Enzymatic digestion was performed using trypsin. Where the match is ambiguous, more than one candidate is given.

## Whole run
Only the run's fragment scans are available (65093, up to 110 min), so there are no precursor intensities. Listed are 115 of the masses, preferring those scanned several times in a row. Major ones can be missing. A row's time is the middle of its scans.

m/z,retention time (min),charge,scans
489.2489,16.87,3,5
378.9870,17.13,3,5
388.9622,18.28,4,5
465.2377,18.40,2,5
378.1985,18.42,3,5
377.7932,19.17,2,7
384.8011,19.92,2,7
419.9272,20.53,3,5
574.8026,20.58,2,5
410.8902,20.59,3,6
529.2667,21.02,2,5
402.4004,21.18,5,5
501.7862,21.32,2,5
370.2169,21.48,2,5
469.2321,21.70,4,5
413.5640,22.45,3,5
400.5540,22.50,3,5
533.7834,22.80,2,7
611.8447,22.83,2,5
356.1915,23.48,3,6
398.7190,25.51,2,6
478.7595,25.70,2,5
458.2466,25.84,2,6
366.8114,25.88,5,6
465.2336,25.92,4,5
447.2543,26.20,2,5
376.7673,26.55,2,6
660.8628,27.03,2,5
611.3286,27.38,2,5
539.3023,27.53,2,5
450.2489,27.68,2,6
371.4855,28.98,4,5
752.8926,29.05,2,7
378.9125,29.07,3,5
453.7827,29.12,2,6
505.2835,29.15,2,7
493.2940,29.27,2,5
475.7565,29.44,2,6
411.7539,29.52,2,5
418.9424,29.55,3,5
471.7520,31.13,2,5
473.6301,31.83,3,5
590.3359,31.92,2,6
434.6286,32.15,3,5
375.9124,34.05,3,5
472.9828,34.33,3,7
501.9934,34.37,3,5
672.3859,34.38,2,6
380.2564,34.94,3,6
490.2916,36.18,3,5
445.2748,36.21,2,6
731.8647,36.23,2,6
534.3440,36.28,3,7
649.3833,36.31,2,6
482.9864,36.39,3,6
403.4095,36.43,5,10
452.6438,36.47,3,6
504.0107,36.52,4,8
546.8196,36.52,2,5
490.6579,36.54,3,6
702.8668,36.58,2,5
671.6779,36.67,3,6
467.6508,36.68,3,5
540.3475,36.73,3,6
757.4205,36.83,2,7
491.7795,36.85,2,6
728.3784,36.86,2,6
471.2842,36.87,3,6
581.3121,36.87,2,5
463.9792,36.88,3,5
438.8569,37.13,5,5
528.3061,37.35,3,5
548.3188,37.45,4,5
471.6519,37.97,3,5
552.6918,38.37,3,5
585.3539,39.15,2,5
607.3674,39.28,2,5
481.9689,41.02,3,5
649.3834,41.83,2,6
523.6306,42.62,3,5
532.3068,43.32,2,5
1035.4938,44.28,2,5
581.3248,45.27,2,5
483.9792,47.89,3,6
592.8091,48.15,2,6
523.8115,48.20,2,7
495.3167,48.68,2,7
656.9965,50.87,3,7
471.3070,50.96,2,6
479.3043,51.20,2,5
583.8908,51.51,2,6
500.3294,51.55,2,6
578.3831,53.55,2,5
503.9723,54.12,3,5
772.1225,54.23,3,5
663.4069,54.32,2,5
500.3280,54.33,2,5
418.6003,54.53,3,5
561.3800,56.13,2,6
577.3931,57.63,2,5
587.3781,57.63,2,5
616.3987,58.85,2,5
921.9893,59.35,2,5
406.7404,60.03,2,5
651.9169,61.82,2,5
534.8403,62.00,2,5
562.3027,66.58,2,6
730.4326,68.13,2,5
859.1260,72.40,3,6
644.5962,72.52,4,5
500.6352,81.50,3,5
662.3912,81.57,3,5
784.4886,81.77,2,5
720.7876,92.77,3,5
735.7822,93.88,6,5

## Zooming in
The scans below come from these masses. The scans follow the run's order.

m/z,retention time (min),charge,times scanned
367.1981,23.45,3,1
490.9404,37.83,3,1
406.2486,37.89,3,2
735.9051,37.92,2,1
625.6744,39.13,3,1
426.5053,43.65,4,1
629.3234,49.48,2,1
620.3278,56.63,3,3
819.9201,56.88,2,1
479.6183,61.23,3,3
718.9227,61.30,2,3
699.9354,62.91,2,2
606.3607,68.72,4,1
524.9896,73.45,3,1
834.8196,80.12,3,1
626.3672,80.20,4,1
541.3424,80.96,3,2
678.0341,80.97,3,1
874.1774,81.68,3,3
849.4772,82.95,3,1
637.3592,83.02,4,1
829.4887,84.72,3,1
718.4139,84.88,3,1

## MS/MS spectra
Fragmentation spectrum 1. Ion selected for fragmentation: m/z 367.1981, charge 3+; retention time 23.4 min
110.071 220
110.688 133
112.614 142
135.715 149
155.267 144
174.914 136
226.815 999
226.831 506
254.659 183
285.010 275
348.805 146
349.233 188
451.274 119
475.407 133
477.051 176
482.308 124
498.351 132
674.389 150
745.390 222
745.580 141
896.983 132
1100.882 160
Peak labels: none made
Assignment: no peptide assigned

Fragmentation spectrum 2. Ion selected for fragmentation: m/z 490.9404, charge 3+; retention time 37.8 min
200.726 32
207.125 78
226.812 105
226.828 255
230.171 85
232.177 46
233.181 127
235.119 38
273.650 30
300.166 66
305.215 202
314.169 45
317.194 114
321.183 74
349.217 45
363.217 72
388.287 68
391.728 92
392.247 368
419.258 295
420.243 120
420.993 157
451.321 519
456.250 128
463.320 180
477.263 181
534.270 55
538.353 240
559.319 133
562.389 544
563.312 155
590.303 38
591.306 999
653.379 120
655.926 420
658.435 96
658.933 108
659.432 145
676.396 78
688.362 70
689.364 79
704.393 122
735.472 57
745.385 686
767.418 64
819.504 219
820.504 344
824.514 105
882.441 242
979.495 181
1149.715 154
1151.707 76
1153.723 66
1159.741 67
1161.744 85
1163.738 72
Peak labels: 451.321 [y1], 538.353 [y2], 653.379 [y3], 767.418 [y4], 420.243 [b1], 477.263 [b2], 591.306 [b3], 704.393 [b4], 392.247 [a1], 563.312 [a3], 676.396 [a4], 305.215 [intact tag]
Assignment: [TMTpro]-DGNINDSK[TMTpro] 99%

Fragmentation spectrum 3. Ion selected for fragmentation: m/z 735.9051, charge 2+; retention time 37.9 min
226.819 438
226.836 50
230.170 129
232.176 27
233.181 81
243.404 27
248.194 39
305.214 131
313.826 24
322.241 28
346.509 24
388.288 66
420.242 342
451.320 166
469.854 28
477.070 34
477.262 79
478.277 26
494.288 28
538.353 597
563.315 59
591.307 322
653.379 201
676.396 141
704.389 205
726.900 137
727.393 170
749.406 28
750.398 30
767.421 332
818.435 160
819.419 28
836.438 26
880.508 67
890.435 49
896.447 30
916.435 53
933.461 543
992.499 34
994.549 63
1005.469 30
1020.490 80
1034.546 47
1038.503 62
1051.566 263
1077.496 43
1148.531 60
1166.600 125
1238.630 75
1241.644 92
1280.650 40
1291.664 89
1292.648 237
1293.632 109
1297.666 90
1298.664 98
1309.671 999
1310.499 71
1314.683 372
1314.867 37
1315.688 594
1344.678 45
The same neutral mass as scan 2, in a different charge state and at about the same time. The peaks in common include scan 2's b1, b2, b3, b4, y1, y2, y3 and y4.
Peak labels: 451.320 [y1], 538.353 [y2], 653.379 [y3], 767.421 [y4], 880.508 [y5], 994.549 [y6], 1051.566 [y7], 420.242 [b1], 477.262 [b2], 591.307 [b3], 704.389 [b4], 818.435 [b5], 933.461 [b6], 1020.490 [b7], 749.406 [y4-18], 750.398 [y4-17], 1034.546 [y7-17], 916.435 [b6-17], 563.315 [a3], 676.396 [a4], 992.499 [a7], 726.900 [precursor-18^2], 727.393 [precursor-17^2], 305.214 [intact tag]
Assignment: [TMTpro]-DGNINDSK[TMTpro] 99%

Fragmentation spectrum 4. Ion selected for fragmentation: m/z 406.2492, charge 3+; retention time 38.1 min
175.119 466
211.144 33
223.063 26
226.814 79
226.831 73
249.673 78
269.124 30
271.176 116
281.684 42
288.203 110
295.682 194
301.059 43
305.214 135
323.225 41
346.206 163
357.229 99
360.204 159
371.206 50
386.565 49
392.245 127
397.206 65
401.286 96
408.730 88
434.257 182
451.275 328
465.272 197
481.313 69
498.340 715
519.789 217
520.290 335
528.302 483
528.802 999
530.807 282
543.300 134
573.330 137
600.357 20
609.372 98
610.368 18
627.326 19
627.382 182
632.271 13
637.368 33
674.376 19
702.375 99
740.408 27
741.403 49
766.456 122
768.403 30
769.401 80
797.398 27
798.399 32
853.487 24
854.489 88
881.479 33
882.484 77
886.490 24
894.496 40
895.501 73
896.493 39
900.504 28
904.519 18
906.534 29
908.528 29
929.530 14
Peak labels: 175.119 [y1], 288.203 [y2], 401.286 [y3], 498.340 [y4], 249.673 [y4^2], 627.382 [y5], 392.245 [y6^2], 434.257 [b1], 295.682 [b2^2], 360.204 [b3^2], 408.730 [b4^2], 929.530 [b5], 465.272 [b5^2], 271.176 [y2-17], 481.313 [y4-17], 609.372 [y5-18], 766.456 [y6-17], 573.330 [b2-17], 702.375 [b3-17], 211.144 [internal-PI], 305.214 [intact tag]
Assignment: [TMTpro]-EREPILR 99%

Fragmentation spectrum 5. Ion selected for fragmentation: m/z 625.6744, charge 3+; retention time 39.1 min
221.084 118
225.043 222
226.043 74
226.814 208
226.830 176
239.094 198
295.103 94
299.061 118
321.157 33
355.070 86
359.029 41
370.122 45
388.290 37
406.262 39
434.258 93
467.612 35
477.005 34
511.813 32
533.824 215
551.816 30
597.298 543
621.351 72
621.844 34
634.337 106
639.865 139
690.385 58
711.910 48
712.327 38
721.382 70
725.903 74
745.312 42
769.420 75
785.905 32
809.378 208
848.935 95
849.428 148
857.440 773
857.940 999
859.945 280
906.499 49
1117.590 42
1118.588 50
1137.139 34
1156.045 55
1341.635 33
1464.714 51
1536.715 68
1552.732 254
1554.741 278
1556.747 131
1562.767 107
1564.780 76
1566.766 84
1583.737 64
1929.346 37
Peak labels: 597.298 [y5], 712.327 [y6], 809.378 [y7], 621.351 [y8^2], 721.382 [y10^2], 434.258 [b1], 634.337 [b3], 533.824 [b4^2], 639.865 [b6^2], 690.385 [b7^2], 725.903 [b8^2], 769.420 [b9^2], 321.157 [y2-17], 406.262 [a1]
Assignment: [TMTpro]-EAQ[Deamidated]K[TMTpro]PDTASYR 98%

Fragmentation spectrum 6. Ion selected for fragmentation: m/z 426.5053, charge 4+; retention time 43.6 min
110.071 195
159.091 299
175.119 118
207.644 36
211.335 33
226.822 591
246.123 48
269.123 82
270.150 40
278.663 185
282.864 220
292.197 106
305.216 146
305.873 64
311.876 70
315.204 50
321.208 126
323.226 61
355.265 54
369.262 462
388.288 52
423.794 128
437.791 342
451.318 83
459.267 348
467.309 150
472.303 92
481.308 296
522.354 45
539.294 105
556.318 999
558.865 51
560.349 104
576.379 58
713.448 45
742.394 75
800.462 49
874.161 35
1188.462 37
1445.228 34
Peak labels: 175.119 [y1], 459.267 [y4], 556.318 [y5], 278.663 [y5^2], 742.394 [y6], 369.262 [b1^2], 437.791 [b2^2], 292.197 [b2^3], 481.308 [b3^2], 321.208 [b3^3], 539.294 [y5-17], 270.150 [y5-17^2], 472.303 [b3-18^2], 269.123 [internal-PGN], 110.071 [Imm-H], 159.091 [Imm-W], 305.216 [intact tag]
Assignment: [TMTpro]-K[TMTpro]HSWPGNIR 99%

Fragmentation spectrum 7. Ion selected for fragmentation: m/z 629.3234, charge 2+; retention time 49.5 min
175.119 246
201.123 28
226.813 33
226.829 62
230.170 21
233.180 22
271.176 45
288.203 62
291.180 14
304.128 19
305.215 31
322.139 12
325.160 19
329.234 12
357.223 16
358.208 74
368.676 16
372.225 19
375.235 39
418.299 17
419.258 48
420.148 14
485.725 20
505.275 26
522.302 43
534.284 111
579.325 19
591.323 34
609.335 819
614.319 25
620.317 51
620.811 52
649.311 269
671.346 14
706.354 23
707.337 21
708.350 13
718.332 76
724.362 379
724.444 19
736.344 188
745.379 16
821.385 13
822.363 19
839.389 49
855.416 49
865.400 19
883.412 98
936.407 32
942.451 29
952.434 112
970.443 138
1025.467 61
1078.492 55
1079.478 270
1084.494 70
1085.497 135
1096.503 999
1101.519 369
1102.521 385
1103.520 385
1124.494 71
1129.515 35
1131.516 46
Peak labels: 175.119 [y1], 288.203 [y2], 375.235 [y3], 522.302 [y4], 609.335 [y5], 724.362 [y6], 839.389 [y7], 419.258 [b1], 534.284 [b2], 649.311 [b3], 736.344 [b4], 883.412 [b5], 970.443 [b6], 271.176 [y2-17], 357.223 [y3-18], 358.208 [y3-17], 505.275 [y4-17], 591.323 [y5-18], 706.354 [y6-18], 707.337 [y6-17], 821.385 [y7-18], 822.363 [y7-17], 718.332 [b4-18], 865.400 [b5-18], 952.434 [b6-18], 708.350 [a4], 855.416 [a5], 942.451 [a6], 620.317 [precursor-18^2], 620.811 [precursor-17^2], 201.123 [internal-SI], 304.128 [internal-SFS-18], 322.139 [internal-SFS], 305.215 [intact tag]
Assignment: [TMTpro]-NDDSFSIR 95%

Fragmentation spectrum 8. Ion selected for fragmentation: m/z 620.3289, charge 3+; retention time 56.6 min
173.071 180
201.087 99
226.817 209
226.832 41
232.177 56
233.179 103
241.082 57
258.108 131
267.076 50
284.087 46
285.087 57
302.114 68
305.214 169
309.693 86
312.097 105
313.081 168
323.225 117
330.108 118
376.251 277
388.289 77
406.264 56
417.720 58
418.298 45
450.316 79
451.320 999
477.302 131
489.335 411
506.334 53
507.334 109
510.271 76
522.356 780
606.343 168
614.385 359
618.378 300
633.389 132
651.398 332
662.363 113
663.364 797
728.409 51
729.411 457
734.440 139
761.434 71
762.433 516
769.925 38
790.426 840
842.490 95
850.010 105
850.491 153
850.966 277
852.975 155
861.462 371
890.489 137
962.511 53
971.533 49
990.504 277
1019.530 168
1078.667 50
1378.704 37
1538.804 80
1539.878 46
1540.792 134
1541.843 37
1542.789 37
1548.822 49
Peak labels: none made
Assignment: unassigned

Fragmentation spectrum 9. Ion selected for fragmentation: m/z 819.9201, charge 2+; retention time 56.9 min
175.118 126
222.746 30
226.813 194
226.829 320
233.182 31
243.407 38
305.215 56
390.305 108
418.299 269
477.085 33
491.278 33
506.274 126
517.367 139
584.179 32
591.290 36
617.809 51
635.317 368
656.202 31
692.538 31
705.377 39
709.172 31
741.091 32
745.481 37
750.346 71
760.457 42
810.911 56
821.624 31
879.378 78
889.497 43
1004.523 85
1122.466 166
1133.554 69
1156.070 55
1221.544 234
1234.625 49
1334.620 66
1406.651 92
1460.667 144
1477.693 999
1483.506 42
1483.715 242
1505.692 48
Peak labels: 175.118 [y1], 506.274 [y4], 635.317 [y5], 750.346 [y6], 879.378 [y7], 1122.466 [y10], 1221.544 [y11], 418.299 [b1], 517.367 [b2], 760.457 [b5], 889.497 [b6], 1004.523 [b7], 1133.554 [b8], 1234.625 [b9], 390.305 [a1], 810.911 [precursor-18^2], 305.215 [intact tag]
Assignment: [TMTpro]-LVGGEEDETMVR 99%

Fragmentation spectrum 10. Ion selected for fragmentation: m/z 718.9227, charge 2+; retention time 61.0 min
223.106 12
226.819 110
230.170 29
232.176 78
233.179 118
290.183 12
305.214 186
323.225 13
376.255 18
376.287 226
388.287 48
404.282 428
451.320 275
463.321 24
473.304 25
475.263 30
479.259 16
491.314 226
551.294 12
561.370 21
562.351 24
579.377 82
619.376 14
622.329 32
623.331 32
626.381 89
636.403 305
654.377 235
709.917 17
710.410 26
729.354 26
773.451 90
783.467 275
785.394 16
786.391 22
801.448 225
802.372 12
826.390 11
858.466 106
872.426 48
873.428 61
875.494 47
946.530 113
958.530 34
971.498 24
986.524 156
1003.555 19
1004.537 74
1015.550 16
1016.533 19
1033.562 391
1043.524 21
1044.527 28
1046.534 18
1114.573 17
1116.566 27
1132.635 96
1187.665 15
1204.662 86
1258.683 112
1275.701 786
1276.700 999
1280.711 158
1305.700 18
Peak labels: 451.320 [y1], 579.377 [y2], 636.403 [y3], 783.467 [y4], 946.530 [y5], 1033.562 [y6], 404.282 [b1], 491.314 [b2], 654.377 [b3], 801.448 [b4], 858.466 [b5], 986.524 [b6], 561.370 [y2-18], 562.351 [y2-17], 619.376 [y3-17], 1015.550 [y6-18], 1016.533 [y6-17], 473.304 [b2-18], 376.287 [a1], 463.321 [a2], 626.381 [a3], 773.451 [a4], 958.530 [a6], 709.917 [precursor-18^2], 710.410 [precursor-17^2], 305.214 [intact tag]
Assignment: [TMTpro]-VSYFGQK[TMTpro] 99%

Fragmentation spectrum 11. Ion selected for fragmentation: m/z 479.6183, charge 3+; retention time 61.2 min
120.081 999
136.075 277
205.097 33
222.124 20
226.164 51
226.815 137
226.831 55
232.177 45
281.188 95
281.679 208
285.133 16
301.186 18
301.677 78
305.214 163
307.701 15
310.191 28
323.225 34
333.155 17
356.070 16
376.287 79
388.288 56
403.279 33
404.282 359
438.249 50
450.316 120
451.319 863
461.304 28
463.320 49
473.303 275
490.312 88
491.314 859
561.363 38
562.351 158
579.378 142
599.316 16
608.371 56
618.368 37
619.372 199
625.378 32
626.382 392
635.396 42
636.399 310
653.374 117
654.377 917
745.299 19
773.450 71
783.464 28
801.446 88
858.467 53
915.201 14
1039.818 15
Same neutral mass as scan 10, at another charge and at about the same time. Shared peaks include that scan's b2, b3, b4, b5, y1, y2, y3 and y4.
Peak labels: 451.319 [y1], 226.164 [y1^2], 579.378 [y2], 636.399 [y3], 783.464 [y4], 404.282 [b1], 491.314 [b2], 654.377 [b3], 801.446 [b4], 858.467 [b5], 562.351 [y2-17], 281.679 [y2-17^2], 619.372 [y3-17], 310.191 [y3-17^2], 473.303 [b2-18], 376.287 [a1], 463.320 [a2], 626.382 [a3], 773.450 [a4], 205.097 [internal-FG], 333.155 [internal-FGQ], 120.081 [Imm-F], 136.075 [Imm-Y], 305.214 [intact tag]
Assignment: [TMTpro]-VSYFGQK[TMTpro] 99%

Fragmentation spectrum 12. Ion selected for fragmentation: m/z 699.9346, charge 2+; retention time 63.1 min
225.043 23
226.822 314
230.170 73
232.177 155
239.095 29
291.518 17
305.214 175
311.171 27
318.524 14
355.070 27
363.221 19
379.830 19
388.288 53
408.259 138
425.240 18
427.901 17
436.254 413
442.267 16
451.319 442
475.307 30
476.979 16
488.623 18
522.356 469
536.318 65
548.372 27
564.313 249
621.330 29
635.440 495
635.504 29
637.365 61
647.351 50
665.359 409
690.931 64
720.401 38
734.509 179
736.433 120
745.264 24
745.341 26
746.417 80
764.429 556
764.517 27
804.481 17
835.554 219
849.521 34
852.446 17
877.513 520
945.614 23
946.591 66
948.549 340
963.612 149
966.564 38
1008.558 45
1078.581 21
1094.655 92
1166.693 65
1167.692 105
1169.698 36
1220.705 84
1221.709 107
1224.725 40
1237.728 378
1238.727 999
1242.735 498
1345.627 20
Peak labels: 451.319 [y1], 522.356 [y2], 635.440 [y3], 734.509 [y4], 835.554 [y5], 963.612 [y6], 436.254 [b1], 564.313 [b2], 665.359 [b3], 764.429 [b4], 877.513 [b5], 948.549 [b6], 946.591 [y6-17], 647.351 [b3-18], 746.417 [b4-18], 408.259 [a1], 536.318 [a2], 637.365 [a3], 736.433 [a4], 849.521 [a5], 690.931 [precursor-18^2], 442.267 [internal-QTVL], 305.214 [intact tag]
Assignment: [TMTpro]-MQTVLAK[TMTpro] 99%

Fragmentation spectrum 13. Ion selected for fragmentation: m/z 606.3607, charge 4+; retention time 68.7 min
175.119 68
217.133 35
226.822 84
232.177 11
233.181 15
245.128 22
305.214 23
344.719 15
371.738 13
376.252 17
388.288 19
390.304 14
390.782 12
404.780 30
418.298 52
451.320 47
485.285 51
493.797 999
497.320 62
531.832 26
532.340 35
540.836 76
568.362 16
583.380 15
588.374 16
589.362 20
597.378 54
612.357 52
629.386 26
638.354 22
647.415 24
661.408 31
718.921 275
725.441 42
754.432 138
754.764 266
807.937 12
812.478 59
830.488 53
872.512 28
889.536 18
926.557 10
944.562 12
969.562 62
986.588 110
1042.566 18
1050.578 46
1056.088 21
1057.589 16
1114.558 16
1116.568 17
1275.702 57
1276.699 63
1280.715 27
Peak labels: 175.119 [y1], 629.386 [y5], 371.738 [y6^2], 889.536 [y7], 986.588 [y8], 493.797 [y8^2], 807.937 [y14^2], 376.252 [b1], 404.780 [b2^2], 497.320 [b4^2], 540.836 [b5^2], 597.378 [b6^2], 661.408 [b7^2], 718.921 [b8^2], 612.357 [y5-17], 725.441 [y6-17], 872.512 [y7-17], 969.562 [y8-17], 485.285 [y8-17^2], 531.832 [b5-18^2], 588.374 [b6-18^2], 217.133 [internal-PF-28], 245.128 [internal-PF], 305.214 [intact tag]
Assignment: [TMTpro]-AK[TMTpro]GQSLQDPFLNALRR 99%

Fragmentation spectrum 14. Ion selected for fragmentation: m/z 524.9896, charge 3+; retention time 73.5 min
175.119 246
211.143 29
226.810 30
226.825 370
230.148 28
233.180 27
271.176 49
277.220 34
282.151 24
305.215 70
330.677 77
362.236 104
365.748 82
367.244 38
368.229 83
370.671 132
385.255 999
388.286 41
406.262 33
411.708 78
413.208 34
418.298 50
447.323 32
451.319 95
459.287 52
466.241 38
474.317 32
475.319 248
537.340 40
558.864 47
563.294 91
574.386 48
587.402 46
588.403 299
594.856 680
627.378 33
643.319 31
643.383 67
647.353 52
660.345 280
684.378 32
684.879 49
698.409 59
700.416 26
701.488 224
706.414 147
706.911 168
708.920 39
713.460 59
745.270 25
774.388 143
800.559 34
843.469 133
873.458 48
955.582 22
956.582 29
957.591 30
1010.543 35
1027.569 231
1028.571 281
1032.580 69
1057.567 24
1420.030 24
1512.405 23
Peak labels: 175.119 [y1], 385.255 [y3], 647.353 [y5], 843.469 [y7], 418.298 [b1], 475.319 [b2], 574.386 [b3], 365.748 [b4^2], 537.340 [b7^2], 594.856 [b8^2], 643.383 [b9^2], 271.176 [y2-17], 367.244 [y3-18], 368.229 [y3-17], 713.460 [b4-17], 447.323 [a2], 211.143 [internal-PL], 305.215 [intact tag]
Assignment: [TMTpro]-LGVRPVFDPLR 99%
Another precursor seems to contribute: [TMTpro]-GLIIVNPPYGAR [z=3] - 466.241 [y4], 563.294 [y5], 588.403 [b3], 660.345 [y6], 701.488 [b4], 774.388 [y7], 800.559 [b5], 873.458 [y8]

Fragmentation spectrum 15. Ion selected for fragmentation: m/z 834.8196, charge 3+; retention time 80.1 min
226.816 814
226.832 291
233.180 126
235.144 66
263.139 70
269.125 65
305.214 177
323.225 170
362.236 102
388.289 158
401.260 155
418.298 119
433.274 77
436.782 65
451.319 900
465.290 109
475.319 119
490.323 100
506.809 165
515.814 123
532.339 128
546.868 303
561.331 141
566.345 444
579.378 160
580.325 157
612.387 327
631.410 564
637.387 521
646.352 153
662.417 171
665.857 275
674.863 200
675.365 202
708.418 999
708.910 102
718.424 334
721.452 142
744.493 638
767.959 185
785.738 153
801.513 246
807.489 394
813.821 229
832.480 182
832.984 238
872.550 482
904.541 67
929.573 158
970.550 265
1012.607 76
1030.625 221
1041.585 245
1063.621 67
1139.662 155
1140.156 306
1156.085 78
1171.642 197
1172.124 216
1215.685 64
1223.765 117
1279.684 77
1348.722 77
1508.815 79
Peak labels: 451.319 [y1], 579.378 [y2], 1279.684 [y8], 418.298 [b1], 490.323 [b3^2], 546.868 [b4^2], 1223.765 [b5], 612.387 [b5^2], 718.424 [b7^2], 767.959 [b8^2], 832.480 [b9^2], 662.417 [y3-64], 904.541 [y5-64], 1215.685 [y8-64], 305.214 [intact tag], 832.984 [b9^2 M+1]
Assignment: [TMTpro]-LK[TMTpro]ELMPDVELM[Oxidation]QK[TMTpro] 99%

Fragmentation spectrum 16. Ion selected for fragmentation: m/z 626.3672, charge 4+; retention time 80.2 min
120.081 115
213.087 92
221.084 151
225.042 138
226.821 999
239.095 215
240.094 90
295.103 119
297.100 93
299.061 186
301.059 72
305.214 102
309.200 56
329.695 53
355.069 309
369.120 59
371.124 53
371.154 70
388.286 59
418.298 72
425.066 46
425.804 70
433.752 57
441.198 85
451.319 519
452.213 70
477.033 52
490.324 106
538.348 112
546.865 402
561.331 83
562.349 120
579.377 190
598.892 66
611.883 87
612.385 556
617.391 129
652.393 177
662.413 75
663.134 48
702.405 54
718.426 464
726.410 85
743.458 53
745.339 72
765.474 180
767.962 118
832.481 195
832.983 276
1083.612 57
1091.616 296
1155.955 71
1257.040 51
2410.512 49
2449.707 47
Same neutral mass as scan 15, in a different charge state and at about the same time. Recurring here: that scan's b3^2, b4^2, b5^2, b7^2, b8^2, b9^2, y1 and y2.
Peak labels: 451.319 [y1], 579.377 [y2], 726.410 [y3], 418.298 [b1], 425.804 [b2^2], 490.324 [b3^2], 546.865 [b4^2], 612.385 [b5^2], 718.426 [b7^2], 767.962 [b8^2], 832.481 [b9^2], 562.349 [y2-17], 662.413 [y3-64], 538.348 [b4-17^2], 652.393 [b6-17^2], 441.198 [internal-PDVE], 305.214 [intact tag], 832.983 [b9^2 M+1]
Assignment: [TMTpro]-LK[TMTpro]ELMPDVELM[Oxidation]QK[TMTpro] 99%

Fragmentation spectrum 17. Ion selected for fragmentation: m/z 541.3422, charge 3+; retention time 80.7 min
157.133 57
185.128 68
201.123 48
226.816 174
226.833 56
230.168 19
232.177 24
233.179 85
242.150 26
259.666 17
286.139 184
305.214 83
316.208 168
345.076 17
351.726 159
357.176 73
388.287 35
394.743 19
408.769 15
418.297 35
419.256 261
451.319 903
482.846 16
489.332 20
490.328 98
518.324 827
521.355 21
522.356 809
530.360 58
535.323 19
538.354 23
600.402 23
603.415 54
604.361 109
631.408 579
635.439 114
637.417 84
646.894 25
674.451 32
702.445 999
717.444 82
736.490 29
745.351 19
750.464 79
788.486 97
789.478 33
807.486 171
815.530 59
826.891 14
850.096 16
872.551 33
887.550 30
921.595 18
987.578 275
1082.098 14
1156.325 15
Peak labels: 451.319 [y1], 522.356 [y2], 635.439 [y3], 750.464 [y4], 807.486 [y5], 419.256 [b1], 518.324 [b2], 631.408 [b3], 702.445 [b4], 815.530 [b5], 872.551 [b6], 987.578 [b7], 789.478 [y5-18], 490.328 [a2], 603.415 [a3], 674.451 [a4], 157.133 [internal-LA-28], 185.128 [internal-LA], 242.150 [internal-ALG], 286.139 [internal-LGD], 357.176 [internal-ALGD], 305.214 [intact tag]
Assignment: [TMTpro]-NVLALGDLAK[TMTpro] 99%

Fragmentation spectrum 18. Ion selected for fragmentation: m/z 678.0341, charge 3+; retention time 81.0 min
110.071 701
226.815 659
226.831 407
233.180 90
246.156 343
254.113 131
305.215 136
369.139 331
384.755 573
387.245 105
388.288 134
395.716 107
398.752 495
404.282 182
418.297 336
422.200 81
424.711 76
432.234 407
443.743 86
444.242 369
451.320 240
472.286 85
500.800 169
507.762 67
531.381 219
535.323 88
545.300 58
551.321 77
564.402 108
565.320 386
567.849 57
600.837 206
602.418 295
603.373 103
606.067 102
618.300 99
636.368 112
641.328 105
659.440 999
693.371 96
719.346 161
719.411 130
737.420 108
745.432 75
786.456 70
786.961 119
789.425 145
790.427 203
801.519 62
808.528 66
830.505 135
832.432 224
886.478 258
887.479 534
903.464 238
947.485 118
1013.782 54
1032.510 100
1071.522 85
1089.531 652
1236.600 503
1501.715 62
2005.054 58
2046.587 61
Peak labels: 432.234 [y3], 618.300 [y5], 719.346 [y6], 832.432 [y7], 903.464 [y8], 1032.510 [y9], 1089.531 [y10], 1236.600 [y11], 1501.715 [y14], 418.297 [b1], 531.381 [b2], 602.418 [b3], 659.440 [b4], 398.752 [b5^2], 472.286 [b6^2], 500.800 [b7^2], 565.320 [b8^2], 600.837 [b9^2], 1071.522 [y10-18], 110.071 [Imm-H], 305.215 [intact tag]
Assignment: [TMTpro]-LIAGHFGEALTADAWR 99%

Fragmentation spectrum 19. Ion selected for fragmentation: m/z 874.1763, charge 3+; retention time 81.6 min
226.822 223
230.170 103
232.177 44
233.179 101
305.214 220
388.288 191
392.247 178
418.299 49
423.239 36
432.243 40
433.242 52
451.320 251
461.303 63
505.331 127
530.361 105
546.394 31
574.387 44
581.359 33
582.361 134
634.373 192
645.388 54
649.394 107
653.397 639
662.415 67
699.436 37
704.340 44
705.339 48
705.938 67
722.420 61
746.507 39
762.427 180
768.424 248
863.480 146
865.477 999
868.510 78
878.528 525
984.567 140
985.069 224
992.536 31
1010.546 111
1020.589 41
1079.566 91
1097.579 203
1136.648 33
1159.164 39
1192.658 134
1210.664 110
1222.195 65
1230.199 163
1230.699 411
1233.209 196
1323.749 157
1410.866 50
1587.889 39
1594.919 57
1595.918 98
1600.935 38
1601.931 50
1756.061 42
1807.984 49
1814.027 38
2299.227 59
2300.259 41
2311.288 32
Peak labels: 451.320 [y1], 582.361 [y2], 653.397 [y3], 768.424 [y4], 865.477 [y5], 433.242 [y5^2], 649.394 [y6^2], 1410.866 [y7], 705.938 [y7^2], 392.247 [b1], 505.331 [b2], 634.373 [b3], 762.427 [b4], 863.480 [b5], 1010.546 [b6], 1097.579 [b7], 1210.664 [b8], 1323.749 [b9], 1756.061 [b10], 878.528 [b10^2], 984.567 [b12^2], 985.069 [y12-18^2], 992.536 [b6-18], 1079.566 [b7-18], 1192.658 [b8-18], 868.510 [precursor-17^3], 530.361 [internal-K[TMTpro]P], 546.394 [internal-IK[TMTpro]], 645.388 [internal-K[TMTpro]PN[Deamidated]], 746.507 [internal-SIIK[TMTpro]], 305.214 [intact tag]
Assignment: [TMTpro]-SIEQTFSIIK[TMTpro]PN[Deamidated]AMK[TMTpro] 99%

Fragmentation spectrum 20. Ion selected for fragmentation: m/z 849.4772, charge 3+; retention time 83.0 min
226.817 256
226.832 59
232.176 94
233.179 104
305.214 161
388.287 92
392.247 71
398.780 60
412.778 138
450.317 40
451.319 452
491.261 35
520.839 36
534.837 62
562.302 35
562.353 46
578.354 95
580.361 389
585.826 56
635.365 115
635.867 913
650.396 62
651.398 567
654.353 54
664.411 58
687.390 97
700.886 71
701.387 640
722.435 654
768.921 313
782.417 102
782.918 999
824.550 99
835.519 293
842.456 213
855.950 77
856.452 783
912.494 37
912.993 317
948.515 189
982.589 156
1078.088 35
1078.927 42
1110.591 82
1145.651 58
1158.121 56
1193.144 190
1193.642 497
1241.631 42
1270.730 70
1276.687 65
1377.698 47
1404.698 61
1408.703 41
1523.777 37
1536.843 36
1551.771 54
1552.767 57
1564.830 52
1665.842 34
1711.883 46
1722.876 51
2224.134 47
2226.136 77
Peak labels: 451.319 [y1], 580.361 [y2], 651.398 [y3], 722.435 [y4], 835.519 [y5], 982.589 [y6], 1145.651 [y7], 1276.687 [y8], 1722.876 [y12], 1078.088 [y13^2], 392.247 [b1], 824.550 [b2], 412.778 [b2^2], 534.837 [b4^2], 578.354 [b5^2], 1270.730 [b6], 635.867 [b6^2], 701.387 [b7^2], 1564.830 [b8], 782.918 [b8^2], 1711.883 [b9], 856.452 [b9^2], 912.993 [b10^2], 948.515 [b11^2], 562.353 [y2-18], 1536.843 [a8], 305.214 [intact tag]
Assignment: [TMTpro]-SK[TMTpro]PFSDMYFLAAEK[TMTpro] 99%

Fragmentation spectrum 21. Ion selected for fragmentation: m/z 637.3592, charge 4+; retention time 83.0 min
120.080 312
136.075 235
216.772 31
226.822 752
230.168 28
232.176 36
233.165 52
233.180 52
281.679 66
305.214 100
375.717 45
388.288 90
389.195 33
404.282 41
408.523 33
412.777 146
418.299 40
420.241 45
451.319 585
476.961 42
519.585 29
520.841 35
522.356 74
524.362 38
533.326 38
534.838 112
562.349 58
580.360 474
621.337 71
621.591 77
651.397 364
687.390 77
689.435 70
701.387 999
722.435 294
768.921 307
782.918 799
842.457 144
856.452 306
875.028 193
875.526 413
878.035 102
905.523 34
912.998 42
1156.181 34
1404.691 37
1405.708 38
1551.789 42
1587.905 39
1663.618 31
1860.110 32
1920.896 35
Same neutral mass as scan 20, at another charge and at about the same time. Recurring here: scan 20's b7^2, b8^2, b9^2, b10^2, y1, y2, y3 and y4.
Peak labels: 451.319 [y1], 580.360 [y2], 651.397 [y3], 722.435 [y4], 412.777 [b2^2], 534.838 [b4^2], 701.387 [b7^2], 782.918 [b8^2], 856.452 [b9^2], 912.998 [b10^2], 562.349 [y2-18], 281.679 [y2-18^2], 120.080 [Imm-F], 136.075 [Imm-Y], 305.214 [intact tag]
Assignment: [TMTpro]-SK[TMTpro]PFSDMYFLAAEK[TMTpro] 99%

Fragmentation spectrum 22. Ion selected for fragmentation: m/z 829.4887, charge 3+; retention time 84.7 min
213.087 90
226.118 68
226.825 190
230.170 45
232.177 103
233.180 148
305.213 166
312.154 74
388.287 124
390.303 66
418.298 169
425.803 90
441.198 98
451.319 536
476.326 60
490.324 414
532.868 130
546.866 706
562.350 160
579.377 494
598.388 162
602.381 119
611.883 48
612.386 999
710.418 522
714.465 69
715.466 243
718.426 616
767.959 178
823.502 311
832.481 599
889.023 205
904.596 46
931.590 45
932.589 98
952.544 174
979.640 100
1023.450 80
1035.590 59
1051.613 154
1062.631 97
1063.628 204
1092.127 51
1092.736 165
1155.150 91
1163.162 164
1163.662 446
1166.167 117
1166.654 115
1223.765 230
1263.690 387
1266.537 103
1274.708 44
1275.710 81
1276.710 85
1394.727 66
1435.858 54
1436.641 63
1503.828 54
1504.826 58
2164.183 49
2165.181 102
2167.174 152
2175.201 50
Relative to scan 15, the neutral mass is about 15.99 Da lighter. Shared peaks include that scan's b4^2, b5, b5^2, b7^2, b8^2, b9^2, y1 and y2. Shifted by that mass: scan 15's y8 to 1263.690.
Peak labels: 451.319 [y1], 579.377 [y2], 710.418 [y3], 823.502 [y4], 952.544 [y5], 1051.613 [y6], 1263.690 [y8], 1394.727 [y9], 418.298 [b1], 425.803 [b2^2], 979.640 [b3], 490.324 [b3^2], 546.866 [b4^2], 1223.765 [b5], 612.386 [b5^2], 718.426 [b7^2], 767.959 [b8^2], 832.481 [b9^2], 889.023 [b10^2], 562.350 [y2-17], 390.303 [a1], 213.087 [internal-PD], 312.154 [internal-PDV], 441.198 [internal-PDVE], 305.213 [intact tag]
Assignment: [TMTpro]-LK[TMTpro]ELMPDVELMQK[TMTpro] 99%
Another precursor seems to contribute: [TMTpro]-SPLLPQLGLGADYTYSNGYR [z=3] - 602.381 [b3], 715.466 [b4], 1023.450 [y8], 1266.537 [y11], 1436.641 [y13]

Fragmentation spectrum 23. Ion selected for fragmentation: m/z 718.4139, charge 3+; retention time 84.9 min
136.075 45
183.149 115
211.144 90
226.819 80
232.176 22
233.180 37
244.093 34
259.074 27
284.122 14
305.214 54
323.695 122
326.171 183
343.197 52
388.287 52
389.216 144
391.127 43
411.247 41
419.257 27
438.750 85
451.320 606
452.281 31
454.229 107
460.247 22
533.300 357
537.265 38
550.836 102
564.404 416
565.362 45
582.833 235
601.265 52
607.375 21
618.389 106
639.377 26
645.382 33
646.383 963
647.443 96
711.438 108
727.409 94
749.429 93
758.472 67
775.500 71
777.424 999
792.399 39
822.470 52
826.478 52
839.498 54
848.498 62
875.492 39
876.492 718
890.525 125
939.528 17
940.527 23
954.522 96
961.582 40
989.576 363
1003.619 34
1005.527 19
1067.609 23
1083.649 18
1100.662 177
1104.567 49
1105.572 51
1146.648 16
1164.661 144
Peak labels: 451.320 [y1], 564.404 [y2], 711.438 [y3], 839.498 [y4], 954.522 [y5], 1067.609 [y6], 1164.661 [y7], 582.833 [y7^2], 639.377 [y8^2], 419.257 [b2], 533.300 [b3], 646.383 [b4], 777.424 [b5], 876.492 [b6], 989.576 [b7], 647.443 [y3-64], 775.500 [y4-64], 822.470 [y4-17], 890.525 [y5-64], 1100.662 [y7-64], 1146.648 [y7-18], 550.836 [y7-64^2], 607.375 [y8-64^2], 618.389 [a4], 749.429 [a5], 848.498 [a6], 961.582 [a7], 183.149 [internal-LP-28], 211.144 [internal-LP], 244.093 [internal-DQ], 326.171 [internal-PLD], 391.127 [internal-DQM[Oxidation]], 454.229 [internal-PLDQ], 601.265 [internal-PLDQM[Oxidation]], 305.214 [intact tag]
Assignment: [TMTpro]-GGNLMVLPLDQM[Oxidation]LK[TMTpro] 99%

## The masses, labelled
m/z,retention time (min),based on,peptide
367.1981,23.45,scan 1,not assigned
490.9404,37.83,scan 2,[TMTpro]-DGNINDSK[TMTpro]
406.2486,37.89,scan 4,[TMTpro]-EREPILR
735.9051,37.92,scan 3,[TMTpro]-DGNINDSK[TMTpro]
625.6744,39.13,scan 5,[TMTpro]-EAQ[Deamidated]K[TMTpro]PDTASYR
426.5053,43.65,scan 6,[TMTpro]-K[TMTpro]HSWPGNIR
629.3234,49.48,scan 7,[TMTpro]-NDDSFSIR
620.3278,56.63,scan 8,not assigned
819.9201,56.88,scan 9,[TMTpro]-LVGGEEDETMVR
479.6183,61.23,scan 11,[TMTpro]-VSYFGQK[TMTpro]
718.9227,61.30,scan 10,[TMTpro]-VSYFGQK[TMTpro]
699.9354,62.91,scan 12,[TMTpro]-MQTVLAK[TMTpro]
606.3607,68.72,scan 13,[TMTpro]-AK[TMTpro]GQSLQDPFLNALRR
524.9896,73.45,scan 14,[TMTpro]-LGVRPVFDPLR
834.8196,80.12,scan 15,[TMTpro]-LK[TMTpro]ELMPDVELM[Oxidation]QK[TMTpro]
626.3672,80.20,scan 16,[TMTpro]-LK[TMTpro]ELMPDVELM[Oxidation]QK[TMTpro]
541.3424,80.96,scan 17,[TMTpro]-NVLALGDLAK[TMTpro]
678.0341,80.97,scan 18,[TMTpro]-LIAGHFGEALTADAWR
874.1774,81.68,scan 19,[TMTpro]-SIEQTFSIIK[TMTpro]PN[Deamidated]AMK[TMTpro]
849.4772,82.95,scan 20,[TMTpro]-SK[TMTpro]PFSDMYFLAAEK[TMTpro]
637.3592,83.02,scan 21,[TMTpro]-SK[TMTpro]PFSDMYFLAAEK[TMTpro]
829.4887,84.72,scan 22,[TMTpro]-LK[TMTpro]ELMPDVELMQK[TMTpro]
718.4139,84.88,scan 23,[TMTpro]-GGNLMVLPLDQM[Oxidation]LK[TMTpro]